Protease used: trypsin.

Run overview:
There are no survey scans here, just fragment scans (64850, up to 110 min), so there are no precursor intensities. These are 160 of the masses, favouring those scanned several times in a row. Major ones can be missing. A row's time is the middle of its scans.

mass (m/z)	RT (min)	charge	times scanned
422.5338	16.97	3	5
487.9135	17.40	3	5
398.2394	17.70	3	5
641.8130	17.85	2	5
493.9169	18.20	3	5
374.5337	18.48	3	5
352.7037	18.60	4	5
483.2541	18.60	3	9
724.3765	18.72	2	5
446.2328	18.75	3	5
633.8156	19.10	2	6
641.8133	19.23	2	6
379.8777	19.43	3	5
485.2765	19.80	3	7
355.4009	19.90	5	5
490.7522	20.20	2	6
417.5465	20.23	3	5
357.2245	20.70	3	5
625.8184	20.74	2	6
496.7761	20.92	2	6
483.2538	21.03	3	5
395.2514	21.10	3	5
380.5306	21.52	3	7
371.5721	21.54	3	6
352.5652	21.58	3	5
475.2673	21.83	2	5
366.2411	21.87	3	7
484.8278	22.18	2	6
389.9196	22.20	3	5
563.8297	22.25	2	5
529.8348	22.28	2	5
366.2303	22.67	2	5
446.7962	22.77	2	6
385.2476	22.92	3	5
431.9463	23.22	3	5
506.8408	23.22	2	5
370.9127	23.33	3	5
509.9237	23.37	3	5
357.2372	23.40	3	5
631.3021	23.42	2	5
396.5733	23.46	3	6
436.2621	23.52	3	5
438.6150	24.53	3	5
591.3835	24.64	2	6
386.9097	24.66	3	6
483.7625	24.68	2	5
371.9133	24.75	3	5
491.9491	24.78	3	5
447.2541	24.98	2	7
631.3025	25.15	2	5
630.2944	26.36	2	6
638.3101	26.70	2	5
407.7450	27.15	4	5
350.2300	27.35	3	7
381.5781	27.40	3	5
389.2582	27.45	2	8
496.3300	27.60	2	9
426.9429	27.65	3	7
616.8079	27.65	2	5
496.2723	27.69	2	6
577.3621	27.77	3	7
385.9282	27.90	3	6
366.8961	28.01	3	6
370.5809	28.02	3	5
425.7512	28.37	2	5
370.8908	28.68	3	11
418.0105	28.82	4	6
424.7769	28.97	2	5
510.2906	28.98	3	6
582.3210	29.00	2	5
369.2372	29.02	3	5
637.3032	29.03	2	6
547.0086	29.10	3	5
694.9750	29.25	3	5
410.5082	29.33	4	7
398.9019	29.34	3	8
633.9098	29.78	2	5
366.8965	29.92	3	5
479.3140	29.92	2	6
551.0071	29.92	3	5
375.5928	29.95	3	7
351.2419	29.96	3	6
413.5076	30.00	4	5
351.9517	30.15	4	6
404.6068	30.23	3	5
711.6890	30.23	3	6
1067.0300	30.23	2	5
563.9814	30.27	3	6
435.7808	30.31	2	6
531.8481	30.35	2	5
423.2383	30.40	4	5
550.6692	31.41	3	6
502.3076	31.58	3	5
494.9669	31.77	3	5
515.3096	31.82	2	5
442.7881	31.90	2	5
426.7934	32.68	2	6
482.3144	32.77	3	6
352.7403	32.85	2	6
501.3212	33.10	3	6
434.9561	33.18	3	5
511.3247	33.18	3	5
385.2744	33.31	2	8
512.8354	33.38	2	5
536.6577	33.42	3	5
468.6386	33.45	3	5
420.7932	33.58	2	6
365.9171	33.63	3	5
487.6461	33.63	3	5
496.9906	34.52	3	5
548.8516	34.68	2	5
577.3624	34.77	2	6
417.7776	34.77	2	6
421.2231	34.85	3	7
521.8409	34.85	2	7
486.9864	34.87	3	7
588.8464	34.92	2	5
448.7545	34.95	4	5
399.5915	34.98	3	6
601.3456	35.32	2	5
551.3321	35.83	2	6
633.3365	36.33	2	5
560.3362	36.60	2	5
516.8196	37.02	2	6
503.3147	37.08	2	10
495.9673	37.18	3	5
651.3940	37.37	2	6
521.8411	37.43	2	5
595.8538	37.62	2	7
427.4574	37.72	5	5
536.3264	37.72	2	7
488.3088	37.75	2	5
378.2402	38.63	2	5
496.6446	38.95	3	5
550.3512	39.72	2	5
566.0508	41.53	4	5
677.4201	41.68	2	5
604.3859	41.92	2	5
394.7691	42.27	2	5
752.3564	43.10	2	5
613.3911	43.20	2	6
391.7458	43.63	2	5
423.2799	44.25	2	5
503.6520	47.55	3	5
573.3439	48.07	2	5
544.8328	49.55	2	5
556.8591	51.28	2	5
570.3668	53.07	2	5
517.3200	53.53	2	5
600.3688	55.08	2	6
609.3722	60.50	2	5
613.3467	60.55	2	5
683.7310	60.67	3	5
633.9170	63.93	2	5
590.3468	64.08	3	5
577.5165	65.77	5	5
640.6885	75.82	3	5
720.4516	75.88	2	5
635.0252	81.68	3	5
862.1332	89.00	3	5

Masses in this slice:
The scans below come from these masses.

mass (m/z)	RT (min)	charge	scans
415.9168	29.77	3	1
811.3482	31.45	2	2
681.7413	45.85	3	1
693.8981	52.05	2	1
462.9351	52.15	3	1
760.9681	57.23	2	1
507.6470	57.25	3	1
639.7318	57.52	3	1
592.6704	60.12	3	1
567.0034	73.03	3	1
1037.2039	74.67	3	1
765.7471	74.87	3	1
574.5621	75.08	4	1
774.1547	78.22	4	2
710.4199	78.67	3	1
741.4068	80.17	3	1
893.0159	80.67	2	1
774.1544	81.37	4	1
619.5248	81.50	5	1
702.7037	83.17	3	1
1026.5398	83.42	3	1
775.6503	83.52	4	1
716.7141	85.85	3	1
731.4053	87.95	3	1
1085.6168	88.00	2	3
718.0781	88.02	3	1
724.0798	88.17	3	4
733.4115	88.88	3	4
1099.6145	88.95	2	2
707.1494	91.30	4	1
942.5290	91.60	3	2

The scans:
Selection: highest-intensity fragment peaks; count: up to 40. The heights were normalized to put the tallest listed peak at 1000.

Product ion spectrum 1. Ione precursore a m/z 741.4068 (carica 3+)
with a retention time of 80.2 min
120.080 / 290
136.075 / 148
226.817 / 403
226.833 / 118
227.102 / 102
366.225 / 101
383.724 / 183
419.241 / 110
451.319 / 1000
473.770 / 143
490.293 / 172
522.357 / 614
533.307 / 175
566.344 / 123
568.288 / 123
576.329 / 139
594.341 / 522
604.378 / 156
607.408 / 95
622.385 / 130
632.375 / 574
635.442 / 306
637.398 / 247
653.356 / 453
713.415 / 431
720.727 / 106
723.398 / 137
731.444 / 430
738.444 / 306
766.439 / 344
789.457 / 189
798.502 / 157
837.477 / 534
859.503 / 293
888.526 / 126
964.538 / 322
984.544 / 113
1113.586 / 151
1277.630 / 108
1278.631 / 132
Assignments: imm(F) (120.080), imm(Y) (136.075), y1 (451.319), y2 (522.357), b2 (533.307), a3 (604.378), b3 (632.375), y3 (635.442), b4 (731.444), y4 (798.502), b5 (859.503), b9 (1277.630), b9 iso1 (1278.631)
Likeliest peptide: (tmtpro)-PMVVQSSEDFYLAK(tmtpro)
Estimated confidence: 99%

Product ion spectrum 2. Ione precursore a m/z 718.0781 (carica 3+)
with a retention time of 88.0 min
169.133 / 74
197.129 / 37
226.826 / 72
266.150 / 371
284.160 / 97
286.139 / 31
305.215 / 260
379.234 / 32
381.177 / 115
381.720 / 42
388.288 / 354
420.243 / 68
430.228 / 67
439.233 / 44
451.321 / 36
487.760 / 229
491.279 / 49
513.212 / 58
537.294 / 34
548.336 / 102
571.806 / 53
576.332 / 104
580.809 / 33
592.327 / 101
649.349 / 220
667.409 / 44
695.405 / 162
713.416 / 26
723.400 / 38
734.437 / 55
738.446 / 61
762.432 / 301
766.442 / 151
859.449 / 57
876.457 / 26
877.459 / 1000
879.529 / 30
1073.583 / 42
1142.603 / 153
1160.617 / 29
Assignments: PV-CO internal (169.133), PV internal (197.129), PVS-H2O internal (266.150), PVS internal (284.160), GID internal (286.139), intact tag (305.215), b1 (420.243), y1 (451.321), b2 (491.279), y2 (548.336), b3 (592.327), b4 (649.349), y3 (695.405), a5 (734.437), b5 (762.432), y4 (766.442), b6-H2O (859.449), b6 (877.459), y5 (879.529), b8 (1073.583), b9-H2O (1142.603), b9 (1160.617)
Likeliest peptide: (tmtpro)-DATGIDPVSLIAFD(-h2o)K(tmtpro)
Estimated confidence: 90%

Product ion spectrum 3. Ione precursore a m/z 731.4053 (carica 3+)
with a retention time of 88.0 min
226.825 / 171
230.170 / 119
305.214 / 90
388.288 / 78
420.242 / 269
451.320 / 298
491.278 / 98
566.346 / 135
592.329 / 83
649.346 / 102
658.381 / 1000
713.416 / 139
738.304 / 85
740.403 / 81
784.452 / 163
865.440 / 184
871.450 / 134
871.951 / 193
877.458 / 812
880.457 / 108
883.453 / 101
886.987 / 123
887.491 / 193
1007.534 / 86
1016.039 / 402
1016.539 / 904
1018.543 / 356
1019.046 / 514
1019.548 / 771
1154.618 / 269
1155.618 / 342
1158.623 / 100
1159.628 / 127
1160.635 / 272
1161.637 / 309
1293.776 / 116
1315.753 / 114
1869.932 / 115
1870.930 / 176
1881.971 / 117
Assignments: none
Likeliest peptide: unknown

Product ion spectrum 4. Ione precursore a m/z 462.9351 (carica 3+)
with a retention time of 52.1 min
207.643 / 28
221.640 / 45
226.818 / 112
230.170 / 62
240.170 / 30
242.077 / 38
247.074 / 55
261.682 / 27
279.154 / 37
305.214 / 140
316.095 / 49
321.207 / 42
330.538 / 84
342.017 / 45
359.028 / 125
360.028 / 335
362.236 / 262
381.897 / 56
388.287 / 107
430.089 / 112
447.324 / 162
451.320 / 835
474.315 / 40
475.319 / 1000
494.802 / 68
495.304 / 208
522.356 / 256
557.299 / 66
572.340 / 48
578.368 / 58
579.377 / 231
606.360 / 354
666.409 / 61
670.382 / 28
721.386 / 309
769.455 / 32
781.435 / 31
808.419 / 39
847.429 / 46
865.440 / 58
Assignments: MD internal (247.074), y2^2 (261.682), intact tag (305.214), b1 (362.236), a2 (447.324), y1 (451.320), b2 (475.319), y2 (522.356), a3 (578.368), y3 (579.377), b3 (606.360), y4 (666.409), b4 (721.386), y5 (781.435), b5 (808.419), b6-H2O (847.429), b6 (865.440)
Likeliest peptide: (tmtpro)-GLMDSGAK(tmtpro)
Estimated confidence: 99%

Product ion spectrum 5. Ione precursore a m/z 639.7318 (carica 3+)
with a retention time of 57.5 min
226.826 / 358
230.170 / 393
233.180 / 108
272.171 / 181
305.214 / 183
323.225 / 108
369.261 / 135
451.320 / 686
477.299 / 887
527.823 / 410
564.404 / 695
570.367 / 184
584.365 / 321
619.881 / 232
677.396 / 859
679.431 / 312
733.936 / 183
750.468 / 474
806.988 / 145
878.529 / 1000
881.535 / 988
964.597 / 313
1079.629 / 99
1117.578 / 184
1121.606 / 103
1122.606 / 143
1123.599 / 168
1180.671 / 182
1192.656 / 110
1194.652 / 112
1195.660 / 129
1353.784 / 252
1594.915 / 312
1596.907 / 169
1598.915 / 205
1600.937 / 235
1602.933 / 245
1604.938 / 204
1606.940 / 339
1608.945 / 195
Assignments: intact tag (305.214), b1^2 (369.261), y1 (451.320), b3^2 (477.299), b4^2 (527.823), y2 (564.404), b5^2 (584.365), b6^2 (619.881), b7^2 (677.396), y3 (679.431), b8^2 (733.936), y4 (750.468), y6 (964.597), y7 (1079.629), y8 (1180.671), b7 (1353.784)
Likeliest peptide: (tmtpro)-K(tmtpro)TDTIADIK(tmtpro)
Estimated confidence: 95%

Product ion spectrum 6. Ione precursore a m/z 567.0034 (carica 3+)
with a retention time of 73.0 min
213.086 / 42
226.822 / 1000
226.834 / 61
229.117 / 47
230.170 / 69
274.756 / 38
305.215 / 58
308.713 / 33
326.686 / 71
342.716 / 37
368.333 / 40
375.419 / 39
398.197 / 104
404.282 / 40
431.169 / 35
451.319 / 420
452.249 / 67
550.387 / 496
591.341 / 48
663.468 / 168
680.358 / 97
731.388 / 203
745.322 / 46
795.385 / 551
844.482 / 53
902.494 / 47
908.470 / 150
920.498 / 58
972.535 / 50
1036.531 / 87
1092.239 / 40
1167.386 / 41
Assignments: DL internal (229.117), intact tag (305.215), y1 (451.319), b1 (452.249), y2 (550.387), y3 (663.468), b3 (680.358), b4-CH4SO (731.388), b4 (795.385), b5 (908.470), b6-CH4SO (972.535), b6 (1036.531)
Likeliest peptide: (tmtpro)-M(ox)DLDLQIVK(tmtpro)
Estimated confidence: 99%

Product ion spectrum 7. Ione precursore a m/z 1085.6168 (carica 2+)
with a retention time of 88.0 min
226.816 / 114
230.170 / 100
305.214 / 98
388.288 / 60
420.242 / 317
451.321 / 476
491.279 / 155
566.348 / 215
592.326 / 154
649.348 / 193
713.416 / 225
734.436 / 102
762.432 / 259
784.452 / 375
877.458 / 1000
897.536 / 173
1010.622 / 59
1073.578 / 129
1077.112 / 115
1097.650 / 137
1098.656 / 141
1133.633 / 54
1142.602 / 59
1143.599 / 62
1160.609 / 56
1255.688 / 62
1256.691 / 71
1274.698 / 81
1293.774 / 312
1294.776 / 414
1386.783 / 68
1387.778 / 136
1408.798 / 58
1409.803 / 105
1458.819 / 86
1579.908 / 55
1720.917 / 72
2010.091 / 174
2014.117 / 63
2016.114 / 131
Compared with scan 2, the neutral mass is about 18.01 Da heavier. Recurring here: that scan's b2, b3, b4, b5, b6, b8, b9 and y1. Shifted by that mass: that scan's y2 to 566.348, y3 to 713.416, y4 to 784.452, y5 to 897.536.
Assignments: intact tag (305.214), b1 (420.242), y1 (451.321), b2 (491.279), y2 (566.348), b3 (592.326), b4 (649.348), y3 (713.416), a5 (734.436), b5 (762.432), y4 (784.452), b6 (877.458), y5 (897.536), y6 (1010.622), b8 (1073.578), parent-NH3^2 (1077.112), y7 (1097.650), y7 iso1 (1098.656), b9-H2O (1142.602), b9-H2O iso1 (1143.599), b9 (1160.609), b10-H2O (1255.688), b10-H2O iso1 (1256.691), y9 (1293.774), y9 iso1 (1294.776), b11 (1386.783), y10 (1408.798)
Likeliest peptide: (tmtpro)-DATGIDPVSLIAFDK(tmtpro)
Estimated confidence: 99%

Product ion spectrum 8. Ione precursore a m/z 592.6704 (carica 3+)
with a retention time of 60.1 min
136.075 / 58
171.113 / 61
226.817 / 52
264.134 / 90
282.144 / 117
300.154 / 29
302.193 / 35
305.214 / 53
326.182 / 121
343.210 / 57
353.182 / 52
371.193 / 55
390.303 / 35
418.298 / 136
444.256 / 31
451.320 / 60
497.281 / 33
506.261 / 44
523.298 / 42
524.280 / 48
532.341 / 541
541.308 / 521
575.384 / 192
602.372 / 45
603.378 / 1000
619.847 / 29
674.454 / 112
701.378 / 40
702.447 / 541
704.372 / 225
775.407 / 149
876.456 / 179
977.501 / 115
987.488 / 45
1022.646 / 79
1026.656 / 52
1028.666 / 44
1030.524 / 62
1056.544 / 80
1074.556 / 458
Assignments: imm(Y) (136.075), AV internal (171.113), PTT-H2O internal (282.144), PTT internal (300.154), intact tag (305.214), y3-NH3 (326.182), y3 (343.210), PTTA internal (371.193), a1 (390.303), b1 (418.298), y4 (444.256), y5-H2O (523.298), y5-NH3 (524.280), b2 (532.341), y5 (541.308), a3 (575.384), b3 (603.378), a4 (674.454), b4 (702.447), y6 (704.372), y7 (775.407), y8 (876.456), y9 (977.501), y10-H2O (1056.544), y10 (1074.556)
Likeliest peptide: (tmtpro)-LNAVPTTAYPTPAR
Estimated confidence: 99%

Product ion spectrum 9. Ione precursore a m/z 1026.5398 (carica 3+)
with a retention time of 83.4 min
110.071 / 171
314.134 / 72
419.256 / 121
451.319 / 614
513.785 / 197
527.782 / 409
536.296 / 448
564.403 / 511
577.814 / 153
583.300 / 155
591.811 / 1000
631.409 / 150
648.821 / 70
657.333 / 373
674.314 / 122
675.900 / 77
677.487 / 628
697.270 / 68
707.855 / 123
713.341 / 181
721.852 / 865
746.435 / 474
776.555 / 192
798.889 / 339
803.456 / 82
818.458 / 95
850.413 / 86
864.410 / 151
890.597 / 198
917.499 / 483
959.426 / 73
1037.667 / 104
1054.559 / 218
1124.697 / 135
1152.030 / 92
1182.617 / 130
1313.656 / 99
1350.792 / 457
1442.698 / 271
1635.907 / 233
Assignments: imm(H) (110.071), PES internal (314.134), b1 (419.256), y1 (451.319), b7^2 (527.782), y2 (564.403), b8-NH3^2 (583.300), b8^2 (591.811), b3 (631.409), b9-NH3^2 (648.821), b9^2 (657.333), PESFNV internal (674.314), y9^2 (675.900), y3 (677.487), b10-NH3^2 (713.341), b10^2 (721.852), b4 (746.435), y4 (776.555), b12^2 (798.889), b5 (803.456), y12^2 (818.458), b13^2 (864.410), y5 (890.597), b6 (917.499), y6 (1037.667), b7 (1054.559), y7 (1124.697), b8 (1182.617), b9 (1313.656), y9 (1350.792), b10 (1442.698), y12 (1635.907)
Likeliest peptide: (tmtpro)-NIVDGNHQMEPGMPESFNVLLK(tmtpro)
Estimated confidence: 99%

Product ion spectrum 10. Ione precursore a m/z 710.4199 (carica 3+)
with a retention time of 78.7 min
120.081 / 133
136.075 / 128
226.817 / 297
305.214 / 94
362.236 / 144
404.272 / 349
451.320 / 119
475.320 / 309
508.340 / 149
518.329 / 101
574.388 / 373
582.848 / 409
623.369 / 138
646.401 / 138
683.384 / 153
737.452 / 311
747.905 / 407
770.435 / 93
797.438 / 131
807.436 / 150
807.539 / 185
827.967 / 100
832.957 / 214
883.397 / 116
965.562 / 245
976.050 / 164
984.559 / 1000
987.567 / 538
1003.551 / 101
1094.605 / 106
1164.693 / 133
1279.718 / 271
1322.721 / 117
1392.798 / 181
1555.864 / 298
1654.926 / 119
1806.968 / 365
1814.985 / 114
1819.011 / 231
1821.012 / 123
Assignments: imm(Y) (136.075), intact tag (305.214), b1 (362.236), y4^2 (404.272), b2 (475.320), y6^2 (518.329), b3 (574.388), y7^2 (582.848), b4 (737.452), y4 (807.539), y11^2 (827.967), b6 (965.562), b7 (1094.605), y7 (1164.693), y8 (1279.718), b9 (1322.721), y9 (1392.798), y10 (1555.864), y11 (1654.926)
Likeliest peptide: (tmtpro)-GIVYIDEIDK(tmtpro)ISR
Estimated confidence: 99%

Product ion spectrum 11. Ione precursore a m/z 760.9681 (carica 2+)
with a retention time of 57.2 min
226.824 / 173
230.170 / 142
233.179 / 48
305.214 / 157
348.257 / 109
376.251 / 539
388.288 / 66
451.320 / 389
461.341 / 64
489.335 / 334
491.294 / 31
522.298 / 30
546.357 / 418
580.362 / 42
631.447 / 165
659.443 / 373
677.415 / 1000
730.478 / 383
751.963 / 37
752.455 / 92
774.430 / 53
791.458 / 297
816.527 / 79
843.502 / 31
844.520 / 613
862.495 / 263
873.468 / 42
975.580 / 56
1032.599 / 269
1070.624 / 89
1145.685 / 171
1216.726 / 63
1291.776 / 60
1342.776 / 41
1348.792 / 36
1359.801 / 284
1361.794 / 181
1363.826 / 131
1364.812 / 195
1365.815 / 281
Assignments: intact tag (305.214), a1 (348.257), b1 (376.251), y1 (451.320), a2 (461.341), b2 (489.335), b3 (546.357), y2 (580.362), a4 (631.447), b4 (659.443), y3 (677.415), b5 (730.478), parent-H2O^2 (751.963), parent-NH3^2 (752.455), y4-NH3 (774.430), y4 (791.458), a6 (816.527), b6 (844.520), y5 (862.495), y6 (975.580), y7 (1032.599), b8 (1070.624), y8 (1145.685)
Likeliest peptide: (tmtpro)-AIGIANPEK(tmtpro)
Estimated confidence: 99%

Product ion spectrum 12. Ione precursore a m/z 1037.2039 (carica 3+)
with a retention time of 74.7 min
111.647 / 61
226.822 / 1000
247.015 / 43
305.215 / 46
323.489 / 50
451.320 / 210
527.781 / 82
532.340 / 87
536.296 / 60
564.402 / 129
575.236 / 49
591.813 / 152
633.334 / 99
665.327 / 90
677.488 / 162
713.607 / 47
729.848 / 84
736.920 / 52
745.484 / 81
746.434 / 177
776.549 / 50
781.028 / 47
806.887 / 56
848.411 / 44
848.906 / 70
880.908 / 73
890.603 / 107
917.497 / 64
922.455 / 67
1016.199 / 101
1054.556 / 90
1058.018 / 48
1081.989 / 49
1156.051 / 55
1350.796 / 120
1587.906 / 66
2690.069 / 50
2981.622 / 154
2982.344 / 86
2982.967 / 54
Relative to scan 9, the neutral mass is about 31.99 Da heavier. The peaks in common include scan 9's b7^2, b8^2, y1, y2, y3, y4, y5 and y9.
Assignments: intact tag (305.215), y1 (451.320), b7^2 (527.781), b2 (532.340), y2 (564.402), b8^2 (591.813), b9^2 (665.327), y3 (677.488), b10^2 (729.848), b4 (746.434), y4 (776.549), b12^2 (806.887), y5 (890.603), b6 (917.497), b7 (1054.556), y9 (1350.796), y12-CH4SO (1587.906)
Likeliest peptide: (tmtpro)-NIVDGNHQM(ox)EPGM(ox)PESFNVLLK(tmtpro)
Estimated confidence: 99%

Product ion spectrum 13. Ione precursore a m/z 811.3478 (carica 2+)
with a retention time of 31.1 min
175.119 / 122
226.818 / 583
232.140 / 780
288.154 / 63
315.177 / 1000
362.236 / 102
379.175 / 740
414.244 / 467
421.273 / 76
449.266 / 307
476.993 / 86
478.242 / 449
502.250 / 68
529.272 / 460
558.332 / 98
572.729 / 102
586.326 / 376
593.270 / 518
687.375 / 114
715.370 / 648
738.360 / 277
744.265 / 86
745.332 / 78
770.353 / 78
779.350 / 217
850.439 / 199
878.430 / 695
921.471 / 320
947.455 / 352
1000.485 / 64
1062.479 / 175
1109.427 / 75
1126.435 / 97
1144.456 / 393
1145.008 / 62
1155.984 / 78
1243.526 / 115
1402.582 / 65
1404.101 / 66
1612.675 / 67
Assignments: y1 (175.119), y2 (232.140), y3-CH4SO (315.177), b1 (362.236), y3 (379.175), y4-CH4SO (414.244), a2 (421.273), b2 (449.266), y4 (478.242), y5-CH4SO (529.272), a3 (558.332), b7^2 (572.729), b3 (586.326), y5 (593.270), a4 (687.375), b4 (715.370), y6 (744.265), parent-CH4SO^2 (779.350), a5 (850.439), b5 (878.430), y9-CH4SO (1109.427), b7-H2O (1126.435), b7 (1144.456), b8 (1243.526)
Likeliest peptide: (tmtpro)-GSHEYC(triox)DVM(ox)GR
Estimated confidence: 90%

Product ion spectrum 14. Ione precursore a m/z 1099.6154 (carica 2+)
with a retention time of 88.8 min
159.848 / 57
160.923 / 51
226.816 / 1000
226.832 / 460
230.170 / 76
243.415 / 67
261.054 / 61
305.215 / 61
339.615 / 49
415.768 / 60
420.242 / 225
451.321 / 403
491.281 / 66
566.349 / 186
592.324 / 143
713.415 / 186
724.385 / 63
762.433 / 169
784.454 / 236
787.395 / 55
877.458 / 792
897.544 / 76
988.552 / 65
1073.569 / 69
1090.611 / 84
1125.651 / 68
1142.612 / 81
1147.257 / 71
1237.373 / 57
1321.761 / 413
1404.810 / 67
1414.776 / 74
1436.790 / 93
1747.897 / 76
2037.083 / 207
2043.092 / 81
Compared with scan 7, the neutral mass is about 28.00 Da heavier. Recurring here: that scan's b5, b6, b8, y1, y2, y3, y4 and y5. Moved by the same mass: scan 7's b11 to 1414.776, y7 to 1125.651, y9 to 1321.761, y10 to 1436.790.
Assignments: intact tag (305.215), b1 (420.242), y1 (451.321), b2 (491.281), y2 (566.349), b3 (592.324), y3 (713.415), b5 (762.433), y4 (784.454), b6 (877.458), y5 (897.544), b8 (1073.569), parent-H2O^2 (1090.611), y7 (1125.651), y9 (1321.761), b11 (1414.776), y10 (1436.790), b14 (1747.897)
Likeliest peptide: (tmtpro)-DATGIDPVS(fo)LIAFDK(tmtpro)
Estimated confidence: 85%

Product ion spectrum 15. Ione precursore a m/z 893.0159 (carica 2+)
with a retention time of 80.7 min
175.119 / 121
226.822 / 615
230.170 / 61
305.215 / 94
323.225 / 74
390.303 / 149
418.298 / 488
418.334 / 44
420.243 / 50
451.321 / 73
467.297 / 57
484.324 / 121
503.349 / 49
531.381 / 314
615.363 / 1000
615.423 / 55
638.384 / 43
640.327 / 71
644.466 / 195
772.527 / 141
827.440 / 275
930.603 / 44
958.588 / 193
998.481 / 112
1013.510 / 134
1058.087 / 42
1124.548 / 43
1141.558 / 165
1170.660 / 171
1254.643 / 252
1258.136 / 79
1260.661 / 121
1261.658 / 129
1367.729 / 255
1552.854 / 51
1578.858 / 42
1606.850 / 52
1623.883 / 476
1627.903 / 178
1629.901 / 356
Assignments: y1 (175.119), intact tag (305.215), a1 (390.303), b1 (418.298), y4-NH3 (467.297), y4 (484.324), b2 (531.381), y5 (615.363), b3 (644.466), b4 (772.527), y7 (827.440), b6 (958.588), y9 (1013.510), y10-NH3 (1124.548), y10 (1141.558), b8 (1170.660), y11 (1254.643), y12 (1367.729)
Likeliest peptide: (tmtpro)-LIIQGEPDMPIVR
Estimated confidence: 99%

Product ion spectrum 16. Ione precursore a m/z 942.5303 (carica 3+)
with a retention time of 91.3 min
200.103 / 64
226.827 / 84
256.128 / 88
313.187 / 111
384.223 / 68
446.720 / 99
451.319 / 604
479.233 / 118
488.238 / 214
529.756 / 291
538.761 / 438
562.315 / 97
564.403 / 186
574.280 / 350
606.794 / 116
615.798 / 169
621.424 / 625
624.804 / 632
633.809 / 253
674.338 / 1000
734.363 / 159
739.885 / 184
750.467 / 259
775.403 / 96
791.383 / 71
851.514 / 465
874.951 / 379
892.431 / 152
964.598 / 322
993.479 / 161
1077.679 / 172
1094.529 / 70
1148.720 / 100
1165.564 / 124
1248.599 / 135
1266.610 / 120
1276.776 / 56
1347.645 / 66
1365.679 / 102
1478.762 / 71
Assignments: AQ internal (200.103), LAQ internal (313.187), LAQA internal (384.223), y1 (451.319), b3 (562.315), y2 (564.403), y3 (621.424), b5 (734.363), y4 (750.467), b6 (791.383), y5 (851.514), b7 (892.431), y6 (964.598), b8 (993.479), y7 (1077.679), b9 (1094.529), y8 (1148.720), b10 (1165.564), b11-H2O (1248.599), b11 (1266.610), y9 (1276.776), b12 (1365.679), b13 (1478.762)
Likeliest peptide: (tmtpro)-DAAGDGTTTATVLAQAIITEGLK(tmtpro)
Estimated confidence: 99%

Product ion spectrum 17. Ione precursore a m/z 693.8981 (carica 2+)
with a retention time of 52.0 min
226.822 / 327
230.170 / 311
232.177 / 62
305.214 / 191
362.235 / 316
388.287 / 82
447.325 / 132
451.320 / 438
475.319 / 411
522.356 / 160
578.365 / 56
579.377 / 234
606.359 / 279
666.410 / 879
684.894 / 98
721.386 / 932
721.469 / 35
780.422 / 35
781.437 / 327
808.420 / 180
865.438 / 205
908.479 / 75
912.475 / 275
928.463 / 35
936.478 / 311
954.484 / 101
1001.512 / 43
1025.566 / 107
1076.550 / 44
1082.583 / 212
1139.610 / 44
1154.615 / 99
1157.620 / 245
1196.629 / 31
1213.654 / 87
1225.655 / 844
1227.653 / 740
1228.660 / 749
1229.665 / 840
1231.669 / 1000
Same neutral mass as scan 4, at another charge and at about the same time. Shared peaks include that scan's b4, b5, b6, y1, y2, y3, y4 and y5.
Assignments: intact tag (305.214), b1 (362.235), a2 (447.325), y1 (451.320), b2 (475.319), y2 (522.356), a3 (578.365), y3 (579.377), b3 (606.359), y4 (666.410), parent-H2O^2 (684.894), b4 (721.386), a5 (780.422), y5 (781.437), b5 (808.420), b6 (865.438), a7 (908.479), y6 (912.475), b7 (936.478), y7 (1025.566)
Likeliest peptide: (tmtpro)-GLMDSGAK(tmtpro)
Estimated confidence: 99%

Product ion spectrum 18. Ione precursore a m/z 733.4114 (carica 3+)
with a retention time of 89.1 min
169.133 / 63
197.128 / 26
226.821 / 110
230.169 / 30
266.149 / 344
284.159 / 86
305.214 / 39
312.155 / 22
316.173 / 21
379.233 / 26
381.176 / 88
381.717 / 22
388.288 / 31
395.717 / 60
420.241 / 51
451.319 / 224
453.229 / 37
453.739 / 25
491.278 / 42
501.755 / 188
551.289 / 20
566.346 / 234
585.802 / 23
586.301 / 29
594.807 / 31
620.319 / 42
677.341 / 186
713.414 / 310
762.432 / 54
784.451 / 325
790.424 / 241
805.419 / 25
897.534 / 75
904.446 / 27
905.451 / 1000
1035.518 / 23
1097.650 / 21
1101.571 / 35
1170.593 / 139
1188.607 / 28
Same neutral mass as scan 14, at another charge and at about the same time. A modification may sit on another residue here, which would move the fragments between the two sites. Shared peaks include that scan's b1, b2, y1, y2, y3, y4 and y5.
Assignments: PV-CO internal (169.133), PV internal (197.128), PVS-H2O internal (266.149), PVS internal (284.159), intact tag (305.214), DPV internal (312.155), b1 (420.241), y1 (451.319), b2 (491.278), y2 (566.346), b3 (620.319), b4 (677.341), y3 (713.414), a5 (762.432), y4 (784.451), b5 (790.424), y5 (897.534), b6 (905.451), y7 (1097.650), b8 (1101.571), b9-H2O (1170.593), b9 (1188.607)
Likeliest peptide: (tmtpro)-DAT(fo)GIDPVSLIAFDK(tmtpro)
Estimated confidence: 90%

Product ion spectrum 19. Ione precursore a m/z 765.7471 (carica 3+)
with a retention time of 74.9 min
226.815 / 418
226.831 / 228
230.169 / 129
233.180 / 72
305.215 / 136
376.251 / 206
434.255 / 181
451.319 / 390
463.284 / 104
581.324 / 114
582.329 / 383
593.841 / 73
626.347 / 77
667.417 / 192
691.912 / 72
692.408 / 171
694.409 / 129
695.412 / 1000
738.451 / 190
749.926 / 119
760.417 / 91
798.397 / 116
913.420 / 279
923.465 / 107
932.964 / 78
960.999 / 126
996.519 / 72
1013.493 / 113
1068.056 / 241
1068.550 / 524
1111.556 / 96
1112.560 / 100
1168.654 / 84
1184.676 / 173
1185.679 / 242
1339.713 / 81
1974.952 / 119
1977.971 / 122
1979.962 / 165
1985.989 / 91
Assignments: intact tag (305.215), b1 (376.251), y1 (451.319), b2 (463.284), b3 (626.347), y9^2 (691.912), y3-H2O (695.412), b5 (798.397), b6 (913.420), b8 (1111.556), b8 iso1 (1112.560), y7 (1184.676), y7 iso1 (1185.679)
Likeliest peptide: (tmtpro)-ASYGDDVVPAFRFDK(tmtpro)
Estimated confidence: 99%

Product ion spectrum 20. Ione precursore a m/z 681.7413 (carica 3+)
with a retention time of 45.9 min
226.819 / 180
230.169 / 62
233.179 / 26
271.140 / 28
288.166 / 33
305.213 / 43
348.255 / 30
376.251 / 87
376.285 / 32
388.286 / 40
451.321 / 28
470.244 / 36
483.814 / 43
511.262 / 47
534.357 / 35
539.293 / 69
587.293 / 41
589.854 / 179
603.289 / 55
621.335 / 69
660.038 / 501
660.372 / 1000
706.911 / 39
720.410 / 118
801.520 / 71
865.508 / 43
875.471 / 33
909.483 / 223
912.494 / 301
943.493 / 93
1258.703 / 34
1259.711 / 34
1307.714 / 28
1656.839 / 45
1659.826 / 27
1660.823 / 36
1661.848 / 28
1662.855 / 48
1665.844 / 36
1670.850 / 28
Assignments: intact tag (305.213), y1 (451.321), b4^2 (483.814), y2-CH4SO (534.357), y7^2 (539.293), b6^2 (589.854), y5-CH4SO (801.520), y5 (865.508)
Likeliest peptide: (tmtpro)-GTAK(tmtpro)PDPAVM(ox)K(tmtpro)
Estimated confidence: 90%

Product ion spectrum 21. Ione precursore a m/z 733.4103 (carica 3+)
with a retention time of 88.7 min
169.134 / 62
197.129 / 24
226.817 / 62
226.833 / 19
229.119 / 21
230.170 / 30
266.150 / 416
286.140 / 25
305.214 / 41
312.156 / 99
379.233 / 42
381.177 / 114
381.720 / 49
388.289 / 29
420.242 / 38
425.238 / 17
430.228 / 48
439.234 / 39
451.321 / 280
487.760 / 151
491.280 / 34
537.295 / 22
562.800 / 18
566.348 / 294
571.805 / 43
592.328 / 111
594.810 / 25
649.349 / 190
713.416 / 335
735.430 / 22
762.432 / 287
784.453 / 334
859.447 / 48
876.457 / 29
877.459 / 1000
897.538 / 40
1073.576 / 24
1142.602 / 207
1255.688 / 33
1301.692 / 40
Same precursor as scan 18 and at about the same time. A modification may sit on another residue here, which would move the fragments between the two sites. Recurring here: scan 18's b1, b2, y1, y2, y3, y4 and y5.
Assignments: PV-CO internal (169.134), PV internal (197.129), ID internal (229.119), GID internal (286.140), intact tag (305.214), DPV internal (312.156), b1 (420.242), IDPV internal (425.238), y1 (451.321), b2 (491.280), y2 (566.348), b3 (592.328), b4 (649.349), y3 (713.416), b5 (762.432), y4 (784.453), b6-H2O (859.447), b6 (877.459), y5 (897.538), b8 (1073.576), b10 (1301.692)
Likeliest peptide: (tmtpro)-DATGIDPVS(fo)LIAFDK(tmtpro)
Estimated confidence: 90%

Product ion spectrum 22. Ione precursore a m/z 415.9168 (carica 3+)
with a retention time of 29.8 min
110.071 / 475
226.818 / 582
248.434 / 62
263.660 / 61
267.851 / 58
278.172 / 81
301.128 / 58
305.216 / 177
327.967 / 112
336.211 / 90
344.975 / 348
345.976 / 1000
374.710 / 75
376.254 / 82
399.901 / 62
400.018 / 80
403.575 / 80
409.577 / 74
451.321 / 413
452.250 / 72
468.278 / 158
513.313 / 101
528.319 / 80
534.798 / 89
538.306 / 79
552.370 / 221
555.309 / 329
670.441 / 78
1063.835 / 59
Assignments: none
Likeliest peptide: unidentified

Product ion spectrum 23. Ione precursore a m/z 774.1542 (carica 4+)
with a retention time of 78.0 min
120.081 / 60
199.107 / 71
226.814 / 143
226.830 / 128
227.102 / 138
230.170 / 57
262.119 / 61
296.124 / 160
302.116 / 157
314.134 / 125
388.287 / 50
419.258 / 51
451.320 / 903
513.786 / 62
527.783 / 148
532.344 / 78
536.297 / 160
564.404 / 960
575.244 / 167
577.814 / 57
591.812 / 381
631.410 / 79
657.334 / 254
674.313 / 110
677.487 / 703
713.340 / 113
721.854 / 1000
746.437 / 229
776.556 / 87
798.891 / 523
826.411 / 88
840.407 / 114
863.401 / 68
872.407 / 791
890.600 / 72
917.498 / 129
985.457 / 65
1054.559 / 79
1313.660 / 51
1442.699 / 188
Against scan 12, this peptide measures about 16.00 Da lighter. Recurring here: scan 12's b7, b7^2, b8^2, y1, y2, y3, y4 and y5. Moved by the same mass, divided by the ion's charge: scan 12's b9^2 to 657.334, b10^2 to 721.854, b12^2 to 798.891.
Assignments: imm(F) (120.081), EP-CO internal (199.107), EP internal (227.102), FN internal (262.119), PES-H2O internal (296.124), PGM(ox) internal (302.116), PES internal (314.134), b1 (419.258), y1 (451.320), b7^2 (527.783), b2 (532.344), y2 (564.404), PESFN internal (575.244), b8^2 (591.812), b3 (631.410), b9^2 (657.334), PESFNV internal (674.313), y3 (677.487), b10-NH3^2 (713.340), b10^2 (721.854), b4 (746.437), y4 (776.556), b12^2 (798.891), b13-H2O^2 (863.401), b13^2 (872.407), y5 (890.600), b6 (917.498), b15^2 (985.457), b7 (1054.559), b9 (1313.660), b10 (1442.699)
Likeliest peptide: (tmtpro)-NIVDGNHQMEPGM(ox)PESFNVLLK(tmtpro)
Estimated confidence: 99%

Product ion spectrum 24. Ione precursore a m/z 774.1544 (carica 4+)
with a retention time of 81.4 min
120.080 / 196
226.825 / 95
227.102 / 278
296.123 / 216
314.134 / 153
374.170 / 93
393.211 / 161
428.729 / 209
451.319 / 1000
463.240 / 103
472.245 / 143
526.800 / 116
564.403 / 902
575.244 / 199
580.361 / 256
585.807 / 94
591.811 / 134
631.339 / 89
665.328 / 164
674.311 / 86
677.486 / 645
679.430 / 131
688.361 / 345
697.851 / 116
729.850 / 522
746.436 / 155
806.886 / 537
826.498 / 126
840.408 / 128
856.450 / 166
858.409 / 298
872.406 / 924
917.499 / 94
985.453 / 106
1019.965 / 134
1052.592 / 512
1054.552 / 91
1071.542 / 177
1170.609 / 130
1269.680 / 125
Same precursor as scan 23, but 3 min later. A modification may sit on another residue here, which would move the fragments between the two sites. Shared peaks include that scan's b6, b7, b8^2, b13^2, b15^2, y1, y2 and y3.
Assignments: imm(F) (120.080), EP internal (227.102), PES-H2O internal (296.123), PES internal (314.134), y1 (451.319), y2 (564.403), PESFN internal (575.244), b8^2 (591.811), b9^2 (665.328), PESFNV internal (674.311), y3 (677.486), b10^2 (729.850), b4 (746.436), b12^2 (806.886), b13^2 (872.406), b6 (917.499), b15^2 (985.453), b16-H2O^2 (1019.965), b7 (1054.552)
Likeliest peptide: (tmtpro)-NIVDGNHQM(ox)EPGMPESFNVLLK(tmtpro)
Estimated confidence: 99%
Probably co-isolated: (tmtpro)-YYGPASQVVPEFVEK(tmtpro), charge 3, m/z 774.43; its peaks: y2 (580.361), b2 (631.339), y3 (679.430), b3 (688.361), y4 (826.498), b5 (856.450), y6 (1052.592), b7 (1071.542), b8 (1170.609), b9 (1269.680)

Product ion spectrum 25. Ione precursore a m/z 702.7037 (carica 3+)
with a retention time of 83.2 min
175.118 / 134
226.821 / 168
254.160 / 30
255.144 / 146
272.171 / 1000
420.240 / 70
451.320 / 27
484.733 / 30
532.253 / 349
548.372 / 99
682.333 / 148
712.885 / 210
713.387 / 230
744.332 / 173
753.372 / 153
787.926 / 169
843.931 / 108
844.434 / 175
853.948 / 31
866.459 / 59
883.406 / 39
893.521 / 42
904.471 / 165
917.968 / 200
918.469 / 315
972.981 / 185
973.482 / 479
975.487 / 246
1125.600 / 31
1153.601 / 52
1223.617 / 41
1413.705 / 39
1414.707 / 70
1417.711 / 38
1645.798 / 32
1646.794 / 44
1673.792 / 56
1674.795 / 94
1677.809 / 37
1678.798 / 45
Assignments: y1 (175.118), y2-H2O (254.160), y2-NH3 (255.144), y2 (272.171), b1 (420.240), y4 (532.253), b3 (682.333), y12^2 (712.885), y12^2 iso1 (713.387), y6 (744.332), b4 (753.372), b11^2 (787.926), y14^2 (843.931), b12-H2O^2 (844.434), b5 (866.459), y7-NH3 (883.406), b13^2 (917.968), b13^2 iso1 (918.469), y10-NH3 (1223.617)
Likeliest peptide: (tmtpro)-DFDALNILRPDMEPR
Estimated confidence: 99%

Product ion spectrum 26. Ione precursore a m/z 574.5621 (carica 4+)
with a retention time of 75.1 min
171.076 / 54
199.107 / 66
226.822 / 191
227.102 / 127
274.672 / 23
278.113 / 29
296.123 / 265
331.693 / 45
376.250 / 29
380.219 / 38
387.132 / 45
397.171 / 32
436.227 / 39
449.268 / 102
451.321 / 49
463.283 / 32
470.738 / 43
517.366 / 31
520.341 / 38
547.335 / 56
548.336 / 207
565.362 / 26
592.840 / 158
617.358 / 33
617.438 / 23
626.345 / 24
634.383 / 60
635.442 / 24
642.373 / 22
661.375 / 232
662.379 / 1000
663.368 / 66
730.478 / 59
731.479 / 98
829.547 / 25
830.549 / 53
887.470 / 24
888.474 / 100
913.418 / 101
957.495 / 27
The same neutral mass as scan 19, in a different charge state and at about the same time. Shared peaks include scan 19's b1, b2, b3, b6 and y1.
Assignments: y2-H2O^2 (274.672), b1 (376.250), y1 (451.321), b2 (463.283), y2-H2O (548.336), y7^2 (592.840), b3 (626.345), y8^2 (642.373), b6 (913.418)
Likeliest peptide: (tmtpro)-ASYGDDVVPAFRFDK(tmtpro)
Estimated confidence: 99%

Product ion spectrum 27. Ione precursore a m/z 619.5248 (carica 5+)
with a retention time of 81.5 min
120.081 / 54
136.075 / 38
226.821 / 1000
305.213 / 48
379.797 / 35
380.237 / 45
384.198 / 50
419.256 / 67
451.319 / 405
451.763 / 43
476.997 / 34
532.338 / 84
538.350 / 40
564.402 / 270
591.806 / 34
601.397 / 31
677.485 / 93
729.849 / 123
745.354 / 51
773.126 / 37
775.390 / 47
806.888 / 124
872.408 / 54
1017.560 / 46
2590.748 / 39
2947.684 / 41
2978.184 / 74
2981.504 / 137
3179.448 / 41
The same neutral mass as scan 23, in a different charge state, but 3 min later. A modification may sit on another residue here, which would move the fragments between the two sites. The peaks in common include that scan's b1, b2, b8^2, b13^2, y1, y2 and y3.
Assignments: imm(F) (120.081), intact tag (305.213), b1 (419.256), y1 (451.319), b2 (532.338), y2 (564.402), b8^2 (591.806), y3 (677.485), b10^2 (729.849), b12^2 (806.888), b13^2 (872.408)
Likeliest peptide: (tmtpro)-NIVDGNHQM(ox)EPGMPESFNVLLK(tmtpro)
Estimated confidence: 90%

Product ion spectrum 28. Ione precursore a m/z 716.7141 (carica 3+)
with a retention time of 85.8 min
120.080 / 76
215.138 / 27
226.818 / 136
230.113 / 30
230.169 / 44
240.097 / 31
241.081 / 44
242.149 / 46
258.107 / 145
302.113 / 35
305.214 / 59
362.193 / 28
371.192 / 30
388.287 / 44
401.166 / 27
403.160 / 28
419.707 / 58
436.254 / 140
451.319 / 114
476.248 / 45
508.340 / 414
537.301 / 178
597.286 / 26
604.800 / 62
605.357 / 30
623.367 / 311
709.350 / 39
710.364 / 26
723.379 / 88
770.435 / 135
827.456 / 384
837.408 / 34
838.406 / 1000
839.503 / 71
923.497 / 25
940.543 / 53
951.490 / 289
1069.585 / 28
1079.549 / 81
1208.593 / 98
Assignments: imm(F) (120.080), QE-CO internal (230.113), QE-H2O internal (240.097), IQ internal (242.149), QE internal (258.107), WD internal (302.113), intact tag (305.214), IQE internal (371.192), TWD internal (403.160), b1 (436.254), y1 (451.319), y2 (508.340), b2 (537.301), y3-H2O (605.357), y3 (623.367), b3 (723.379), y4 (770.435), y5 (827.456), b4 (838.406), a5 (923.497), y6 (940.543), b5 (951.490), y7 (1069.585), b6 (1079.549), b7 (1208.593)
Likeliest peptide: (tmtpro)-MTWDIQEIGFDGK(tmtpro)
Estimated confidence: 99%

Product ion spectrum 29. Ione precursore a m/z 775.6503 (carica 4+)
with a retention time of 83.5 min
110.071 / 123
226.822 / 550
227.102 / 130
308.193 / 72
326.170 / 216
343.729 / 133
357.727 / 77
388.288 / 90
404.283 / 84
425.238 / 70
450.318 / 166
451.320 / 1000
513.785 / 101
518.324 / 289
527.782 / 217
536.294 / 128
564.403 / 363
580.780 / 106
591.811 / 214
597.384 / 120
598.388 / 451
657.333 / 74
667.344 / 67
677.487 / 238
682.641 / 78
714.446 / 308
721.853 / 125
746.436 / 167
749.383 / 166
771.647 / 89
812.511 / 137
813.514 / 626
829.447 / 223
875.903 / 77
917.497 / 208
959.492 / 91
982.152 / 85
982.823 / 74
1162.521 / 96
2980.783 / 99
Assignments: imm(H) (110.071), EP internal (227.102), y1 (451.320), b7^2 (527.782), y2 (564.403), b8^2 (591.811), b9^2 (657.333), y3 (677.487), b10^2 (721.853), b4 (746.436), y12^2 (829.447), b6 (917.497), y14^2 (959.492), b18^2 (1162.521)
Likeliest peptide: (tmtpro)-NIVDGNHQMEPGMPESFNVLLK(tmtpro) with a sodium ion in place of a proton (+21.982 Da) (unlocalised)
Estimated confidence: 40%

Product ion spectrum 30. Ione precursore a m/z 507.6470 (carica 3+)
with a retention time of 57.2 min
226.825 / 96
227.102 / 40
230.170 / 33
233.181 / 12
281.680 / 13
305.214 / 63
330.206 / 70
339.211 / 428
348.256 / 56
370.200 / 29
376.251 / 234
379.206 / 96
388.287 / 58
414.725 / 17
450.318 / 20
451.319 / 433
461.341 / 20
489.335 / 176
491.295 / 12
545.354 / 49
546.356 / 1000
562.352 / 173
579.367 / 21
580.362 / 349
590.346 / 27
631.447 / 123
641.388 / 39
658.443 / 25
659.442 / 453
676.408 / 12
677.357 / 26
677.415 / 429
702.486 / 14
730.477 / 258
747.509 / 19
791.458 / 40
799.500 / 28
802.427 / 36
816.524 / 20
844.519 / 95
Same neutral mass as scan 11, in a different charge state and at about the same time. The peaks in common include scan 11's b3, b4, b5, b6, y1, y2, y3 and y4.
Assignments: PE internal (227.102), y2-H2O^2 (281.680), intact tag (305.214), y3-H2O^2 (330.206), y3^2 (339.211), a1 (348.256), b1 (376.251), y1 (451.319), a2 (461.341), b2 (489.335), b3 (546.356), y2-H2O (562.352), y2 (580.362), a4 (631.447), b4 (659.442), y3 (677.415), a5 (702.486), b5 (730.477), y4 (791.458), a6 (816.524), b6 (844.519)
Likeliest peptide: (tmtpro)-AIGIANPEK(tmtpro)
Estimated confidence: 99%

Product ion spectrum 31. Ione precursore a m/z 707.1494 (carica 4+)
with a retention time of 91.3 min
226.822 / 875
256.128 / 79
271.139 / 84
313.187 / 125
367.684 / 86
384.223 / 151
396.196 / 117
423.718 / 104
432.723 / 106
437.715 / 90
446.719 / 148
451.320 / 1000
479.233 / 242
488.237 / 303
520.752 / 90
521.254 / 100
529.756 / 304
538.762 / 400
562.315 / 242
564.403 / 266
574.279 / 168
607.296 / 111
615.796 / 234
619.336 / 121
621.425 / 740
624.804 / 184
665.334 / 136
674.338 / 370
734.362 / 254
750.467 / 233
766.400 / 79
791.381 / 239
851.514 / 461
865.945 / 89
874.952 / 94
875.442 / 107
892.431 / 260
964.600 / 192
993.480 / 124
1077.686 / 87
Same neutral mass as scan 16, at another charge and at about the same time. The peaks in common include that scan's b8, y1, y2, y3, y4, y5, y6 and y7.
Assignments: AQA internal (271.139), LAQ internal (313.187), LAQA internal (384.223), y1 (451.320), b3 (562.315), y2 (564.403), b4 (619.336), y3 (621.425), b5 (734.362), y4 (750.467), b6 (791.381), y5 (851.514), b7 (892.431), y6 (964.600), b8 (993.480), y7 (1077.686)
Likeliest peptide: (tmtpro)-DAAGDGTTTATVLAQAIITEGLK(tmtpro)
Estimated confidence: 99%

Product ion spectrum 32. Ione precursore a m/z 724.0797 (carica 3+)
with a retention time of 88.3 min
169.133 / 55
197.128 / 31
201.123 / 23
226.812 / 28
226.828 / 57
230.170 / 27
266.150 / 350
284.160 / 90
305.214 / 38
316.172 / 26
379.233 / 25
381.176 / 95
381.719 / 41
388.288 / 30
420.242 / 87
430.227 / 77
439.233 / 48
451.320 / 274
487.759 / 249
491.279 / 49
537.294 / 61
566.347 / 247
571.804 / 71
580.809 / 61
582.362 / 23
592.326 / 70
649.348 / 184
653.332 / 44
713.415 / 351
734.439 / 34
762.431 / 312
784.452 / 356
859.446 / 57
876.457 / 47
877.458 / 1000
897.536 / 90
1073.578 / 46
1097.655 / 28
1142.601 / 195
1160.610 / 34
Same neutral mass as scan 7, in a different charge state and at about the same time. Shared peaks include scan 7's b8, b9, y1, y2, y3, y4, y5 and y7.
Assignments: PV-CO internal (169.133), PV internal (197.128), SL internal (201.123), PVS-H2O internal (266.150), PVS internal (284.160), intact tag (305.214), b1 (420.242), y1 (451.320), b2 (491.279), y2 (566.347), b3 (592.326), b4 (649.348), y3 (713.415), a5 (734.439), b5 (762.431), y4 (784.452), b6-H2O (859.446), b6 (877.458), y5 (897.536), b8 (1073.578), y7 (1097.655), b9-H2O (1142.601), b9 (1160.610)
Likeliest peptide: (tmtpro)-DATGIDPVSLIAFDK(tmtpro)
Estimated confidence: 99%

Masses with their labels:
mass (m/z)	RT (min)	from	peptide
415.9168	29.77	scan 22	unassigned
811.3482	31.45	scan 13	(tmtpro)-GSHEYC(triox)DVM(ox)GR
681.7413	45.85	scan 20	(tmtpro)-GTAK(tmtpro)PDPAVM(ox)K(tmtpro)
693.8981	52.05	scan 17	(tmtpro)-GLMDSGAK(tmtpro)
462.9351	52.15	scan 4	(tmtpro)-GLMDSGAK(tmtpro)
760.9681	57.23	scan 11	(tmtpro)-AIGIANPEK(tmtpro)
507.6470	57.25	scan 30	(tmtpro)-AIGIANPEK(tmtpro)
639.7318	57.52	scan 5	(tmtpro)-K(tmtpro)TDTIADIK(tmtpro)
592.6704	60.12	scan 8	(tmtpro)-LNAVPTTAYPTPAR
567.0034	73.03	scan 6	(tmtpro)-M(ox)DLDLQIVK(tmtpro)
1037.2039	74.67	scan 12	(tmtpro)-NIVDGNHQM(ox)EPGM(ox)PESFNVLLK(tmtpro)
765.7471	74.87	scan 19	(tmtpro)-ASYGDDVVPAFRFDK(tmtpro)
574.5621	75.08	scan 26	(tmtpro)-ASYGDDVVPAFRFDK(tmtpro)
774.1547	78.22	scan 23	(tmtpro)-NIVDGNHQMEPGM(ox)PESFNVLLK(tmtpro)
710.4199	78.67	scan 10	(tmtpro)-GIVYIDEIDK(tmtpro)ISR
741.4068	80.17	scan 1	(tmtpro)-PMVVQSSEDFYLAK(tmtpro)
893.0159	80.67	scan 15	(tmtpro)-LIIQGEPDMPIVR
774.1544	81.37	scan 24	(tmtpro)-NIVDGNHQM(ox)EPGMPESFNVLLK(tmtpro)
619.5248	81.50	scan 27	(tmtpro)-NIVDGNHQM(ox)EPGMPESFNVLLK(tmtpro)
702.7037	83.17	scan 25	(tmtpro)-DFDALNILRPDMEPR
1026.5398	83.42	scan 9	(tmtpro)-NIVDGNHQMEPGMPESFNVLLK(tmtpro)
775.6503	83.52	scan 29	(tmtpro)-NIVDGNHQMEPGMPESFNVLLK(tmtpro) + a sodium ion in place of a proton (+21.982 Da) (site open) (only a guess)
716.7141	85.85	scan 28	(tmtpro)-MTWDIQEIGFDGK(tmtpro)
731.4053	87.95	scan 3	unassigned
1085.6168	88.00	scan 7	(tmtpro)-DATGIDPVSLIAFDK(tmtpro)
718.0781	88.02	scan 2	(tmtpro)-DATGIDPVSLIAFD(-h2o)K(tmtpro)
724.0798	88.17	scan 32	(tmtpro)-DATGIDPVSLIAFDK(tmtpro)
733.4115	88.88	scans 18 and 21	(tmtpro)-DAT(fo)GIDPVSLIAFDK(tmtpro)
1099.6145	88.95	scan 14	(tmtpro)-DATGIDPVS(fo)LIAFDK(tmtpro)
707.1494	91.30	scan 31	(tmtpro)-DAAGDGTTTATVLAQAIITEGLK(tmtpro)
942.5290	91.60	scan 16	(tmtpro)-DAAGDGTTTATVLAQAIITEGLK(tmtpro)